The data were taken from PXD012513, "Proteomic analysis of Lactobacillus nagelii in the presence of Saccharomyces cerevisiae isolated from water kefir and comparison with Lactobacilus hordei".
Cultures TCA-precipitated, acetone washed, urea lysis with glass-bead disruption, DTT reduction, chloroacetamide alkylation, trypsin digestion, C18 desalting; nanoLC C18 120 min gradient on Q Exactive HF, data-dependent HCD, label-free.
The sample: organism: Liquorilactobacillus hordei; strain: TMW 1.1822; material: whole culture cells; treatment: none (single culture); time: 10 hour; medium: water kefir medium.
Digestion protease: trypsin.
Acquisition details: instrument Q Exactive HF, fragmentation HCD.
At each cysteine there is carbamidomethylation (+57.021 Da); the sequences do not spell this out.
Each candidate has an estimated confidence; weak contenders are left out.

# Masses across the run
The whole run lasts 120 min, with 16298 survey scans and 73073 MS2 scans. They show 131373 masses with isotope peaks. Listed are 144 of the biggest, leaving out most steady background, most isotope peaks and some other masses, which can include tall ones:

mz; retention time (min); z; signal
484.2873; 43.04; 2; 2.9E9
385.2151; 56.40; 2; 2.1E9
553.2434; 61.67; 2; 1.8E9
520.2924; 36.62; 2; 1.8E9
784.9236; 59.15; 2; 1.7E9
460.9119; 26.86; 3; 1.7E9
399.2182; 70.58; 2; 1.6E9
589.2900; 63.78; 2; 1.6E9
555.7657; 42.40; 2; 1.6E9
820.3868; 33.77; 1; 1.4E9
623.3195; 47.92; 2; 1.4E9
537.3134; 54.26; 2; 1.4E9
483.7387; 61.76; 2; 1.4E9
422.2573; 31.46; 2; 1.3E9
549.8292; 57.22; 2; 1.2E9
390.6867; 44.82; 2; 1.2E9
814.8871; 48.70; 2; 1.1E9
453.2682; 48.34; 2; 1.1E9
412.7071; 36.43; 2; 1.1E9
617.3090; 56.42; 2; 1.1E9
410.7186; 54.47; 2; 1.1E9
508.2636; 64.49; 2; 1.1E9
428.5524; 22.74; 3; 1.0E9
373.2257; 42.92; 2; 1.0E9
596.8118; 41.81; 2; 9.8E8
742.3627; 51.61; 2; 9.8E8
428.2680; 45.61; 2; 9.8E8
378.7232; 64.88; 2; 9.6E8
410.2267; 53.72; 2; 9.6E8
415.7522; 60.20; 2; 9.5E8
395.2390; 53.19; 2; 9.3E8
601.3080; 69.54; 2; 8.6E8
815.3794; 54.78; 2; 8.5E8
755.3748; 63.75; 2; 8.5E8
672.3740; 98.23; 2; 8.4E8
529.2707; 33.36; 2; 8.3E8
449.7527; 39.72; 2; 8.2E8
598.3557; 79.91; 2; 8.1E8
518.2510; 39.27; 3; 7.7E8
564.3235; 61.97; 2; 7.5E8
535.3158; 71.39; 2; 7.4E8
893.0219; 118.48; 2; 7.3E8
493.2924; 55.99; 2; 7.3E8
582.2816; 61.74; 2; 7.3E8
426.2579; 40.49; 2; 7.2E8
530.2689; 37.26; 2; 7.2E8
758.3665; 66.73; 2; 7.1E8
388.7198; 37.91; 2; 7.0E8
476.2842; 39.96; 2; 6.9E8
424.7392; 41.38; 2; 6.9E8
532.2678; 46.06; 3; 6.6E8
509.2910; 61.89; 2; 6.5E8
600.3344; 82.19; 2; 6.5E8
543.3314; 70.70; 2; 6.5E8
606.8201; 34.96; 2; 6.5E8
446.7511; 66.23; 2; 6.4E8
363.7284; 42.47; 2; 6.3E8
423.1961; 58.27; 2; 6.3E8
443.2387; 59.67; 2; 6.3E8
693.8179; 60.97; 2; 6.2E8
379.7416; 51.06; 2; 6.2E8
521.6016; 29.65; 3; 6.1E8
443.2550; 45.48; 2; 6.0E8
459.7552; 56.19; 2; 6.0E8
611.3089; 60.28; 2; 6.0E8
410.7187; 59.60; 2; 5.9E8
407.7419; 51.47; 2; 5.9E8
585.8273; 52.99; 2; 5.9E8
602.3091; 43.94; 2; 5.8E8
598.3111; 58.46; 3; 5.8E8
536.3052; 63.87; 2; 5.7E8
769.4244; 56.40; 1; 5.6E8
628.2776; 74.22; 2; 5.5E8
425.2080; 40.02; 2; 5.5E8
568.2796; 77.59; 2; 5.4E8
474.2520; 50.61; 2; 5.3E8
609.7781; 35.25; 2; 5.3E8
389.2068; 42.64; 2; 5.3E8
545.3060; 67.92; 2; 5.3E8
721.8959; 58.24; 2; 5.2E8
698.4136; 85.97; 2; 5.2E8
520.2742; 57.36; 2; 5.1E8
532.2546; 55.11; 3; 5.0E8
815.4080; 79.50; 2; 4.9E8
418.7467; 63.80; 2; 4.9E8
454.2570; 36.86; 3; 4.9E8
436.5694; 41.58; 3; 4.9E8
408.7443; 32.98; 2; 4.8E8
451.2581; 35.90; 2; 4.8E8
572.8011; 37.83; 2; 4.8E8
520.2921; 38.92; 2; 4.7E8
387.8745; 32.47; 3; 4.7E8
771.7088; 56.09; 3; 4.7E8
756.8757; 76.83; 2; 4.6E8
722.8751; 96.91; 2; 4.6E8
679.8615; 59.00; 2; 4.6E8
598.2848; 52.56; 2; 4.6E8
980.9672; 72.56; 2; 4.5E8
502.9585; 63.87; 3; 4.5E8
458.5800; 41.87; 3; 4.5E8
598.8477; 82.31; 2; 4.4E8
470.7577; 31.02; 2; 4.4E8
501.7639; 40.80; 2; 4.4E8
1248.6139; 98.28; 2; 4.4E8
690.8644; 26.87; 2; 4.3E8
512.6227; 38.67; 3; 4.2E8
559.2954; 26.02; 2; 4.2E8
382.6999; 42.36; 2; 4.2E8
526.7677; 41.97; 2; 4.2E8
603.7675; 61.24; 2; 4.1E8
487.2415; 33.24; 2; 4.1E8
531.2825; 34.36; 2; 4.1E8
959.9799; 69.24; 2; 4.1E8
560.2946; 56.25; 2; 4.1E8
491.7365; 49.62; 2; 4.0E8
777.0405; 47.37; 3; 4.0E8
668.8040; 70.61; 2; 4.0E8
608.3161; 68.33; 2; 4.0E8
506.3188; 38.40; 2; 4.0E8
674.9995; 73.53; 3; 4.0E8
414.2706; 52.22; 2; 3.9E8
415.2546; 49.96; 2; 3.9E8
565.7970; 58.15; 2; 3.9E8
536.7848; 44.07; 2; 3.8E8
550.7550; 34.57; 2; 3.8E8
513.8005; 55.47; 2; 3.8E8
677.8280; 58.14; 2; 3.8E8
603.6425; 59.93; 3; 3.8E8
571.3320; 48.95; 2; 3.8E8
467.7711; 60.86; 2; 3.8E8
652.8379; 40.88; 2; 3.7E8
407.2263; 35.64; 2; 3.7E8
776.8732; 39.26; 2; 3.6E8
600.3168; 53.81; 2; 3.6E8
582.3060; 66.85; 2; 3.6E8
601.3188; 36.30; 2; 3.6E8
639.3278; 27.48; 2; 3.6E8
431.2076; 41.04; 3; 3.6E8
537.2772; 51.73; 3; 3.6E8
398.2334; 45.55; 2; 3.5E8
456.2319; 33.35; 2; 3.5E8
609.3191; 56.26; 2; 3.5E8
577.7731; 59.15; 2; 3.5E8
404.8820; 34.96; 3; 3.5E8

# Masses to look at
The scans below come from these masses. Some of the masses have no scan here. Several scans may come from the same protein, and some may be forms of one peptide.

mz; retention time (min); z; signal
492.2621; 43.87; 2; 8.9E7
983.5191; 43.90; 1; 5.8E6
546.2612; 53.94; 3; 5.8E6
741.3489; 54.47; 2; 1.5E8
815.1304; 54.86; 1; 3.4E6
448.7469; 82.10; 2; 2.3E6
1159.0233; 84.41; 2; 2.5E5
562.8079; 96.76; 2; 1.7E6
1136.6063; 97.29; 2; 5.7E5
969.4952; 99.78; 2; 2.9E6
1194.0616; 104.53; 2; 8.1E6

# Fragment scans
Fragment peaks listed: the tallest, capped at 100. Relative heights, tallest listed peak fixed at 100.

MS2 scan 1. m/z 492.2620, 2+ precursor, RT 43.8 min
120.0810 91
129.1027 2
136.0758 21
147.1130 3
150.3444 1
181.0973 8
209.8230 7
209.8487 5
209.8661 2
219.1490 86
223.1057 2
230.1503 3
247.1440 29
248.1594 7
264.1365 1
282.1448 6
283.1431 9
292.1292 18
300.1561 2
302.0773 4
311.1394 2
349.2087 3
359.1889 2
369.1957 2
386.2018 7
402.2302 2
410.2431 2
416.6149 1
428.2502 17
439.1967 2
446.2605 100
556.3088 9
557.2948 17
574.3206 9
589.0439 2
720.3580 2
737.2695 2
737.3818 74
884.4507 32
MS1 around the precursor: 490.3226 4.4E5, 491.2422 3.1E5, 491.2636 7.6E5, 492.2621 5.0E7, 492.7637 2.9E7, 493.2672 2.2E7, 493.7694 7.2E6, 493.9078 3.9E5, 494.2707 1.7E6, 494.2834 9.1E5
Annotation: [(120.0810, "imm F"), (129.1027, "y1-H2O+"), (136.0758, "imm Y"), (147.1130, "y1+"), (219.1490, "a2+"), (230.1503, "y2-H2O+"), (247.1440, "b2+"), (248.1594, "y2+"), (264.1365, "internal YQ-CO"), (282.1448, "internal PTT-H2O"), (283.1431, "internal FY-CO"), (292.1292, "internal YQ"), (300.1561, "internal PTT"), (311.1394, "internal FY"), (349.2087, "y3+"), (369.1957, "y6++"), (428.2502, "y4-H2O+"), (439.1967, "internal FYQ"), (446.2605, "y4+"), (556.3088, "y5-H2O+"), (557.2948, "y5-NH3+"), (574.3206, "y5+"), (720.3580, "y6-NH3+"), (737.3818, "y6+"), (884.4507, "y7+")]
Putative peptide: VFYQPTTK, probability 99%

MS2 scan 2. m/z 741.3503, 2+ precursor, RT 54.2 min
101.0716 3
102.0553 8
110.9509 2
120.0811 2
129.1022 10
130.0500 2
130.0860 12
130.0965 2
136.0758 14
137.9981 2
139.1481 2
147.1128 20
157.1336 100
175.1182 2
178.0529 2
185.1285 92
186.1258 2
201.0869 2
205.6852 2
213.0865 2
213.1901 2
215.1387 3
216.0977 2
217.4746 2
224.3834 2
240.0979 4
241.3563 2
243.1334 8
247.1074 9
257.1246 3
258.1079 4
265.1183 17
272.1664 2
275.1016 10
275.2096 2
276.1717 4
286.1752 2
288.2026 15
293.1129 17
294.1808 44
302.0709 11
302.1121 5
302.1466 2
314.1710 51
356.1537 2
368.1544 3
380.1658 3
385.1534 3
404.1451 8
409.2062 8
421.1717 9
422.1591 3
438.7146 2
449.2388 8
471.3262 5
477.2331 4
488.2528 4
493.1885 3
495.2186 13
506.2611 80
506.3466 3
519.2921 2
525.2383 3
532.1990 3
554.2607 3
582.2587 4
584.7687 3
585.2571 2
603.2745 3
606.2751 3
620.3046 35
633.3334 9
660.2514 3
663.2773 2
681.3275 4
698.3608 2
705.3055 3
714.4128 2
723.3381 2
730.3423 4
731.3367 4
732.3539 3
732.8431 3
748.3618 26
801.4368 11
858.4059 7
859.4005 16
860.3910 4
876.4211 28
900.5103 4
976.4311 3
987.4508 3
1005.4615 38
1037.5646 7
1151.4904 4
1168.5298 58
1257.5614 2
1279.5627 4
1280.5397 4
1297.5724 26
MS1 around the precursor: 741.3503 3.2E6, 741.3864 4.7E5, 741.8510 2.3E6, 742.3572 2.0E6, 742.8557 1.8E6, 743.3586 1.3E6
Annotation: [(101.0716, "imm Q"), (102.0553, "imm E"), (120.0811, "imm F"), (129.1022, "y1-H2O+"), (130.0860, "y1-NH3+"), (136.0758, "imm Y"), (147.1128, "y1+"), (157.1336, "a2+"), (185.1285, "b2+"), (213.0865, "internal PD"), (215.1387, "internal LE-CO"), (240.0979, "internal EQ-H2O"), (243.1334, "internal LE"), (257.1246, "internal QQ"), (258.1079, "internal EQ"), (265.1183, "internal EY-CO"), (275.1016, "internal EY-H2O"), (276.1717, "y2-H2O+"), (286.1752, "a3+"), (293.1129, "internal EY"), (294.1808, "y2+"), (314.1710, "b3+"), (404.1451, "internal EYE-H2O"), (409.2062, "y3+"), (421.1717, "internal YEQ"), (422.1591, "internal EYE"), (438.7146, "y7++"), (449.2388, "a4+"), (477.2331, "b4+"), (488.2528, "y4-H2O+"), (506.2611, "y4+"), (584.7687, "y9++"), (603.2745, "y5-NH3+"), (606.2751, "b5+"), (620.3046, "y5+"), (731.3367, "y6-NH3+"), (748.3618, "y6+"), (858.4059, "y7-H2O+"), (859.4005, "y7-NH3+"), (876.4211, "y7+"), (976.4311, "b8+"), (987.4508, "y8-H2O+"), (1005.4615, "y8+"), (1151.4904, "y9-NH3+"), (1168.5298, "y9+"), (1279.5627, "y10-H2O+"), (1280.5397, "y10-NH3+"), (1297.5724, "y10+")]
Putative peptide: ALEYEQQNPDFK, probability 99%

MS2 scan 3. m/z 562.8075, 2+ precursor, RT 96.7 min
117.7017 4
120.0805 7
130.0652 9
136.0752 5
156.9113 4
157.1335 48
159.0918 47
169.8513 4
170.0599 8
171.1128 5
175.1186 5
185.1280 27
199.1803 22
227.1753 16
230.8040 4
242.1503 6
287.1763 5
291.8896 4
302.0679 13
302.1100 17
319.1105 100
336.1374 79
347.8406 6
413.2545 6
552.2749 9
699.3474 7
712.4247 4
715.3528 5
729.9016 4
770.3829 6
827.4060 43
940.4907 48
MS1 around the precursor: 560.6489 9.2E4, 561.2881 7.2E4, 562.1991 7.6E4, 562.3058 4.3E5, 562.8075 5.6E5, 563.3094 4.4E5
Annotation: [(120.0805, "imm F"), (157.1335, "a2+"), (175.1186, "y1+"), (185.1280, "b2+"), (242.1503, "internal LGA"), (552.2749, "y4+"), (699.3474, "y5+"), (770.3829, "y6+"), (827.4060, "y7+"), (940.4907, "y8+")]
Putative peptide: AILGAFFTER, probability 99%

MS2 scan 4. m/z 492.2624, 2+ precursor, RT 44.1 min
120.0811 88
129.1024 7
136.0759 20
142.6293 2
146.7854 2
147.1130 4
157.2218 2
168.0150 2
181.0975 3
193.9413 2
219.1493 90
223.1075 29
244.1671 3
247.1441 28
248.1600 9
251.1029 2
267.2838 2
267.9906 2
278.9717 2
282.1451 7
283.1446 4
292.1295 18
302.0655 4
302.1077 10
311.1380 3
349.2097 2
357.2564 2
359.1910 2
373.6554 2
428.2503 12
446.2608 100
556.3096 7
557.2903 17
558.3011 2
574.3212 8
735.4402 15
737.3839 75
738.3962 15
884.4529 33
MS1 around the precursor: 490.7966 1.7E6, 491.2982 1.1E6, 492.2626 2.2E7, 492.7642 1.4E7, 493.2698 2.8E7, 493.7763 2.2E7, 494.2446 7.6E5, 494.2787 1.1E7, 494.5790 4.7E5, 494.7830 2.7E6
Same precursor as scan 1 and at about the same time. The peaks in common include that scan's b2+, y1+, y2+, y3+, y4+, y5+, y6+ and y7+.
Annotation: [(120.0811, "imm F"), (129.1024, "y1-H2O+"), (136.0759, "imm Y"), (147.1130, "y1+"), (219.1493, "a2+"), (247.1441, "b2+"), (248.1600, "y2+"), (283.1446, "internal FY-CO"), (292.1295, "internal YQ"), (311.1380, "internal FY"), (349.2097, "y3+"), (428.2503, "y4-H2O+"), (446.2608, "y4+"), (556.3096, "y5-H2O+"), (557.2903, "y5-NH3+"), (574.3212, "y5+"), (737.3839, "y6+"), (884.4529, "y7+")]
Putative peptide: VFYQPTTK, probability 99%

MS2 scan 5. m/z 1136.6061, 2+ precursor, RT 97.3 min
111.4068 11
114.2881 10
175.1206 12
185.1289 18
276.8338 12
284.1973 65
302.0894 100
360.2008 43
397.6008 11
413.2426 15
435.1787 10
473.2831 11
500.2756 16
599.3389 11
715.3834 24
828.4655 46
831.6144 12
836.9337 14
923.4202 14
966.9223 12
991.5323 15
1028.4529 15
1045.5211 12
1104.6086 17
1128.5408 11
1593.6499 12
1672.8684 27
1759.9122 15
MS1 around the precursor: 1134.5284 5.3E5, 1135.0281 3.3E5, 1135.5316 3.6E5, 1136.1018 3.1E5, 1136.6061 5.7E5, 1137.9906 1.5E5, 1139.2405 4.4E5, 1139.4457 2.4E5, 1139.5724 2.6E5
Annotation: [(175.1206, "y1+"), (185.1289, "b2+"), (284.1973, "b3+"), (360.2008, "y3+"), (473.2831, "y4+"), (599.3389, "b6+"), (715.3834, "y6+"), (828.4655, "y7+"), (836.9337, "y14++"), (991.5323, "y8+"), (1104.6086, "y9+"), (1672.8684, "y14+"), (1759.9122, "y15+")]
Putative peptide: LAVVESPVEQDLYLNQLANR selected as M+1, probability 99%

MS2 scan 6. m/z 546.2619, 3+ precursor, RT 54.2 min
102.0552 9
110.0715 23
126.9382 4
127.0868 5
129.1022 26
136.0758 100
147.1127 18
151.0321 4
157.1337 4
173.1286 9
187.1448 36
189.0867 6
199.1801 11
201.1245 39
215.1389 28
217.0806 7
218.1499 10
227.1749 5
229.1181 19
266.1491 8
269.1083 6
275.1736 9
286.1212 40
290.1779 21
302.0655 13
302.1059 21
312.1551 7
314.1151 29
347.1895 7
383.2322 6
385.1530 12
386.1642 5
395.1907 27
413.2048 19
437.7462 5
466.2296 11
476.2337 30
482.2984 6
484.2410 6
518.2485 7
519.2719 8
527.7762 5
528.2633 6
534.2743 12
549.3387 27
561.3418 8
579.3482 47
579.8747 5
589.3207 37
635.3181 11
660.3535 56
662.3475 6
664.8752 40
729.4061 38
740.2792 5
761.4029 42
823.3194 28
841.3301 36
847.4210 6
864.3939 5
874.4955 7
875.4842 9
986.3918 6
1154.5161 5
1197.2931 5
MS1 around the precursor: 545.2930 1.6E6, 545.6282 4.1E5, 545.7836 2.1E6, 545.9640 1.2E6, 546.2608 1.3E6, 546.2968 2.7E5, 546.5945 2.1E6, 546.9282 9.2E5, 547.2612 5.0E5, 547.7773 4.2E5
Annotation: none made
Putative peptide: unknown
Several fragments fit a peptide of similar m/z: ESLTAIEEAK, 2+, precursor 545.78. Ions: y1+ 147.1127, b2+ 217.0806, y2+ 218.1499, y3+ 347.1895, y4+ 476.2337, y5+ 589.3207, y6+ 660.3535, y7+ 761.4029

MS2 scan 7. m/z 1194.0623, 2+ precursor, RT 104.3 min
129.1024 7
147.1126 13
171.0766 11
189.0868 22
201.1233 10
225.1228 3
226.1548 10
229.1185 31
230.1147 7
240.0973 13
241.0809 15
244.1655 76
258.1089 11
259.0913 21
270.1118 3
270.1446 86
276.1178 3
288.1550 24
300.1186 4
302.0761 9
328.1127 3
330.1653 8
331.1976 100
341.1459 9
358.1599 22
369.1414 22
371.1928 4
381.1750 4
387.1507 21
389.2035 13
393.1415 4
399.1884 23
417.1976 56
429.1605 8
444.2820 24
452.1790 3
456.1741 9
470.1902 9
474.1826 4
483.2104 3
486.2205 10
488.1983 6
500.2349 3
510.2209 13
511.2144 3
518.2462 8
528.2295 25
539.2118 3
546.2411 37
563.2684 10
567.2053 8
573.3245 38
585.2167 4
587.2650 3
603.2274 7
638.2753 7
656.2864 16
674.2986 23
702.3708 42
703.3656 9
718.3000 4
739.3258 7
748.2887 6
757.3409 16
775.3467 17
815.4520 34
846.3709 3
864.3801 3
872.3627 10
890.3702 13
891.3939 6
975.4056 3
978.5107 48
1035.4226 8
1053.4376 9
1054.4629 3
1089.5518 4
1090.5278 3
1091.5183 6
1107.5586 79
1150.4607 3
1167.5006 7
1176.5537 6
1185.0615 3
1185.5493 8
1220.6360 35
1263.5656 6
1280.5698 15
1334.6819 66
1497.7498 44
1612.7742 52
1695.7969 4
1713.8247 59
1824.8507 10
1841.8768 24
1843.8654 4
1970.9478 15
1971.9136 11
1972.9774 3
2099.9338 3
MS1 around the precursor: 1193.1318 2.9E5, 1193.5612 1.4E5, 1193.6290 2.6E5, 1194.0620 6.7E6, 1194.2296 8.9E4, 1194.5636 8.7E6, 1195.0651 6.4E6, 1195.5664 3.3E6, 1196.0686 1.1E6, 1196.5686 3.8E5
Annotation: [(129.1024, "y1-H2O+"), (147.1126, "y1+"), (171.0766, "b2-H2O+"), (189.0868, "b2+"), (201.1233, "internal TV"), (226.1548, "y2-H2O+"), (229.1185, "internal VE"), (230.1147, "internal QT"), (240.0973, "internal EQ-H2O"), (241.0809, "internal EE-H2O"), (244.1655, "y2+"), (258.1089, "internal EQ"), (259.0913, "internal EE"), (270.1446, "b3-H2O+"), (288.1550, "b3+"), (330.1653, "internal TVE"), (331.1976, "y3+"), (358.1599, "internal VEE"), (369.1414, "internal EEQ-H2O"), (387.1507, "internal EEQ"), (389.2035, "a4+"), (393.1415, "internal DYN"), (399.1884, "b4-H2O+"), (417.1976, "b4+"), (444.2820, "y4+"), (474.1826, "internal EQTD"), (486.2205, "internal VEEQ"), (488.1983, "internal EEQT"), (518.2462, "a5+"), (528.2295, "b5-H2O+"), (546.2411, "b5+"), (573.3245, "y5+"), (656.2864, "b6-H2O+"), (674.2986, "b6+"), (702.3708, "y6+"), (757.3409, "b7-H2O+"), (775.3467, "b7+"), (815.4520, "y7+"), (872.3627, "b8-H2O+"), (890.3702, "b8+"), (978.5107, "y8+"), (1035.4226, "b9-H2O+"), (1053.4376, "b9+"), (1089.5518, "y9-H2O+"), (1090.5278, "y9-NH3+"), (1091.5183, "y18-NH3++"), (1107.5586, "y9+"), (1150.4607, "b10-NH3+"), (1185.0615, "precursor-H2O++"), (1185.5493, "precursor-NH3++"), (1220.6360, "y10+"), (1280.5698, "b11+"), (1334.6819, "y11+"), (1497.7498, "y12+"), (1612.7742, "y13+"), (1695.7969, "y14-H2O+"), (1713.8247, "y14+"), (1824.8507, "y15-NH3+"), (1841.8768, "y15+")]
Putative peptide: STVEEQTDYNIEYLEELSPK, probability 99%

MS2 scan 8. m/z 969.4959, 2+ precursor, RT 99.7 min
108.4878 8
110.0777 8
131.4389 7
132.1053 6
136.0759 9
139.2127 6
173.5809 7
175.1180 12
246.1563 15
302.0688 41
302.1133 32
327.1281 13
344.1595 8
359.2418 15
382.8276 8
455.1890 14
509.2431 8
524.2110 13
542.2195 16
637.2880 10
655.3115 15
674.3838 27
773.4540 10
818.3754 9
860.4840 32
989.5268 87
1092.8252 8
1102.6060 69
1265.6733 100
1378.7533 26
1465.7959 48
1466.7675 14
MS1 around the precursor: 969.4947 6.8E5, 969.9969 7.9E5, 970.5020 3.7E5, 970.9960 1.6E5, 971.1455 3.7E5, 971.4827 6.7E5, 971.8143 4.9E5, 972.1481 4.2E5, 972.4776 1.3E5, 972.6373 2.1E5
Annotation: [(136.0759, "imm Y"), (175.1180, "y1+"), (246.1563, "y2+"), (327.1281, "b3-H2O+"), (344.1595, "internal NTQ"), (359.2418, "y3+"), (455.1890, "b4-H2O+"), (542.2195, "b5-H2O+"), (655.3115, "b6-H2O+"), (674.3838, "y6+"), (773.4540, "y7+"), (818.3754, "b7-H2O+"), (860.4840, "y8+"), (989.5268, "y9+"), (1102.6060, "y10+"), (1265.6733, "y11+"), (1378.7533, "y12+"), (1465.7959, "y13+")]
Putative peptide: ENTQSLYIESVSEVIAR, probability 99%

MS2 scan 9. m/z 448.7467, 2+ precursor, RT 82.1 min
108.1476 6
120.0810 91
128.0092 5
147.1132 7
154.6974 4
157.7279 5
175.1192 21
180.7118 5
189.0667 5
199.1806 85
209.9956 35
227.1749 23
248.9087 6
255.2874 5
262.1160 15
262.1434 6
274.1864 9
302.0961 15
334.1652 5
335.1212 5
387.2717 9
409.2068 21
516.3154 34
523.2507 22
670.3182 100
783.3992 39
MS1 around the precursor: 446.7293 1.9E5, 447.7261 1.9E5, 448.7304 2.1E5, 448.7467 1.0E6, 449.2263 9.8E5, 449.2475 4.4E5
Annotation: [(120.0810, "imm F"), (147.1132, "y1+"), (199.1806, "a2+"), (227.1749, "b2+"), (262.1160, "internal FN"), (409.2068, "y3+"), (523.2507, "y4+"), (670.3182, "y5+"), (783.3992, "y6+")]
Putative peptide: ILFNFDK, probability 99%

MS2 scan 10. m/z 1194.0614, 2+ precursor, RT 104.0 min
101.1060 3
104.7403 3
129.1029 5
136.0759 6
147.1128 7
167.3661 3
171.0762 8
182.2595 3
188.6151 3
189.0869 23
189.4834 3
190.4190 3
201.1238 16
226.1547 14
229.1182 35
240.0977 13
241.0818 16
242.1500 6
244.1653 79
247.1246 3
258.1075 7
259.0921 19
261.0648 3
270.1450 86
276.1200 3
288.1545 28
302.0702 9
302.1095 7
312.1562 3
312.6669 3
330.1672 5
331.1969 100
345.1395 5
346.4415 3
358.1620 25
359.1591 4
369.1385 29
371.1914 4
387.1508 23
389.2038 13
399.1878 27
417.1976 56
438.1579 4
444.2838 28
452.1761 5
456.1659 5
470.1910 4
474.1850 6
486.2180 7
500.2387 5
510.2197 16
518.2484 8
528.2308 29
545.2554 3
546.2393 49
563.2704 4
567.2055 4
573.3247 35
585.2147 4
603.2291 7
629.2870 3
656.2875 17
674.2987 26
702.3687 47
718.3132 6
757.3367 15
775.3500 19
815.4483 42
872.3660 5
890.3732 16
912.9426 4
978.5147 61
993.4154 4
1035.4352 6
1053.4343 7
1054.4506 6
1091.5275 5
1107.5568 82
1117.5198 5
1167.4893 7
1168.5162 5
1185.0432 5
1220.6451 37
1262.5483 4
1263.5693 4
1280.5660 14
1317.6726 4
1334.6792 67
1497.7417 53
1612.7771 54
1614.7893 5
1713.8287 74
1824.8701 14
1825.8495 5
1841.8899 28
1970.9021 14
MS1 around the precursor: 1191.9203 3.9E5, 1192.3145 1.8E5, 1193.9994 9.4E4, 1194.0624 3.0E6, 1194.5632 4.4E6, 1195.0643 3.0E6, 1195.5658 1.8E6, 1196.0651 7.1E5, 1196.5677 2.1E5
The same precursor as scan 7 and at about the same time. Shared peaks include that scan's y8+, y9+, y10+, y11+, y12+, y13+, y14+ and y15+.
Annotation: [(101.1060, "imm K"), (129.1029, "y1-H2O+"), (136.0759, "imm Y"), (147.1128, "y1+"), (171.0762, "b2-H2O+"), (189.0869, "b2+"), (201.1238, "internal TV"), (226.1547, "y2-H2O+"), (229.1182, "internal VE"), (240.0977, "internal EQ-H2O"), (241.0818, "internal EE-H2O"), (244.1653, "y2+"), (258.1075, "internal EQ"), (259.0921, "internal EE"), (270.1450, "b3-H2O+"), (288.1545, "b3+"), (312.1562, "internal TVE-H2O"), (330.1672, "internal TVE"), (331.1969, "y3+"), (345.1395, "internal QTD"), (358.1620, "internal VEE"), (359.1591, "internal EQT"), (369.1385, "internal EEQ-H2O"), (387.1508, "internal EEQ"), (389.2038, "a4+"), (399.1878, "b4-H2O+"), (417.1976, "b4+"), (444.2838, "y4+"), (474.1850, "internal EQTD"), (486.2180, "internal VEEQ"), (518.2484, "a5+"), (528.2308, "b5-H2O+"), (546.2393, "b5+"), (573.3247, "y5+"), (656.2875, "b6-H2O+"), (674.2987, "b6+"), (702.3687, "y6+"), (757.3367, "b7-H2O+"), (775.3500, "b7+"), (815.4483, "y7+"), (872.3660, "b8-H2O+"), (890.3732, "b8+"), (912.9426, "y15-NH3++"), (978.5147, "y8+"), (1035.4352, "b9-H2O+"), (1053.4343, "b9+"), (1107.5568, "y9+"), (1167.4893, "b10+"), (1185.0432, "precursor-H2O++"), (1220.6451, "y10+"), (1262.5483, "b11-H2O+"), (1280.5660, "b11+"), (1317.6726, "y11-NH3+"), (1334.6792, "y11+"), (1497.7417, "y12+"), (1612.7771, "y13+"), (1713.8287, "y14+"), (1824.8701, "y15-NH3+"), (1841.8899, "y15+"), (1970.9021, "y16+")]
Putative peptide: STVEEQTDYNIEYLEELSPK, probability 99%

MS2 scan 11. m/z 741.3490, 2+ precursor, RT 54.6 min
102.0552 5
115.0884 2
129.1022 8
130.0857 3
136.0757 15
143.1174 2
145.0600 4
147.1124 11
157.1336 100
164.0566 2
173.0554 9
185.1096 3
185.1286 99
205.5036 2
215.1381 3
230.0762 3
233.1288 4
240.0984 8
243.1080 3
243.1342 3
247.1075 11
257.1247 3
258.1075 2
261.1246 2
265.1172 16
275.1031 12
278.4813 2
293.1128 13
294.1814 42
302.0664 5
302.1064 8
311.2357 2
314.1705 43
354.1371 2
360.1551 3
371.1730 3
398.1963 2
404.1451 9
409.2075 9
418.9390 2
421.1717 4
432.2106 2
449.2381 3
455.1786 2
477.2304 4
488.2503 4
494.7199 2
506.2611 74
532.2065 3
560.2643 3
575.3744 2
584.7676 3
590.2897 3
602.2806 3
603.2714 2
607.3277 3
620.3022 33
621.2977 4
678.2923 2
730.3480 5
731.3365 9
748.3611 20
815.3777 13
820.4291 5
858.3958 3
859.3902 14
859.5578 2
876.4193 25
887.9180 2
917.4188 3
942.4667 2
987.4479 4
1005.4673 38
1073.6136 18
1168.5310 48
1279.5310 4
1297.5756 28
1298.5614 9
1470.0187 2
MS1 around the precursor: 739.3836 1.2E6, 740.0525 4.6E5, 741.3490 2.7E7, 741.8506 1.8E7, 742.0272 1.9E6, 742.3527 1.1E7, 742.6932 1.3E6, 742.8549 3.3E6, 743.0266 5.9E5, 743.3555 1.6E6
The same precursor as scan 2 and at about the same time. Shared peaks include scan 2's y4+, y5+, y6+, y7+, y8+, y9+, y9++ and y10+.
Annotation: [(102.0552, "imm E"), (129.1022, "y1-H2O+"), (130.0857, "y1-NH3+"), (136.0757, "imm Y"), (147.1124, "y1+"), (157.1336, "a2+"), (185.1286, "b2+"), (215.1381, "internal LE-CO"), (240.0984, "internal EQ-H2O"), (243.1080, "internal QN"), (243.1342, "internal LE"), (257.1247, "internal QQ"), (258.1075, "internal EQ"), (265.1172, "internal EY-CO"), (275.1031, "internal EY-H2O"), (293.1128, "internal EY"), (294.1814, "y2+"), (314.1705, "b3+"), (360.1551, "internal PDF"), (409.2075, "y3+"), (421.1717, "internal YEQ"), (449.2381, "a4+"), (477.2304, "b4+"), (488.2503, "y4-H2O+"), (494.7199, "y8-NH3++"), (506.2611, "y4+"), (584.7676, "y9++"), (603.2714, "y5-NH3+"), (620.3022, "y5+"), (730.3480, "y6-H2O+"), (731.3365, "y6-NH3+"), (748.3611, "y6+"), (859.3902, "y7-NH3+"), (876.4193, "y7+"), (987.4479, "y8-H2O+"), (1005.4673, "y8+"), (1168.5310, "y9+"), (1297.5756, "y10+")]
Putative peptide: ALEYEQQNPDFK, probability 99%

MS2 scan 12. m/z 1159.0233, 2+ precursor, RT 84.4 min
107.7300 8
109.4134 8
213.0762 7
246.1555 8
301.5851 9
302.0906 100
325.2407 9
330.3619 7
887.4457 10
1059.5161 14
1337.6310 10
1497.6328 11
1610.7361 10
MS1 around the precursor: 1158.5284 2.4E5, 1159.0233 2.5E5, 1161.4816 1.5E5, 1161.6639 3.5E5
Annotation: [(246.1555, "y2+"), (1059.5161, "y11+"), (1497.6328, "y14+"), (1610.7361, "y15+")]
Putative peptide: TTN[Deamidated]ELFLCYDGDSAGQNAIAR, probability 85%; alternatively TTNELFLCYDGDSAGQNAIAR selected as M+1, probability 5%

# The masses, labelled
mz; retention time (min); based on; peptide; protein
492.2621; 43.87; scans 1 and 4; VFYQPTTK; rpoY
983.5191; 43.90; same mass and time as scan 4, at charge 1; VFYQPTTK; rpoY
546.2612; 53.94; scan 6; unassigned; -
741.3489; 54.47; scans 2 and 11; ALEYEQQNPDFK; rpoY
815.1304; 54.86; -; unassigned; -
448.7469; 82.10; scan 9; ILFNFDK; dnaG
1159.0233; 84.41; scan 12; TTN[Deamidated]ELFLCYDGDSAGQNAIAR; dnaG
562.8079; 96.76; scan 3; AILGAFFTER; dnaG
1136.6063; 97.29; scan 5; LAVVESPVEQDLYLNQLANR selected as M+1; dnaG
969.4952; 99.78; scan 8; ENTQSLYIESVSEVIAR; rpoY
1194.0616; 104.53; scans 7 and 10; STVEEQTDYNIEYLEELSPK; rpoY

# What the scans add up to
- Scans 1, 2, 4, 7, 8, 10 and 11: 4 peptides of DNA-directed RNA polymerase subunit epsilon (rpoY, A0A3Q8C9W8, Liquorilactobacillus hordei). These scans cover residues 5-12 and 18-66 of its 75 residues.
- Scans 3, 5, 9 and 12: 4 peptides of DNA primase (dnaG, A0A3S6QPB3, Liquorilactobacillus hordei). These scans cover residues 168-177, 248-254, 304-324 and 402-421 of its 615 residues.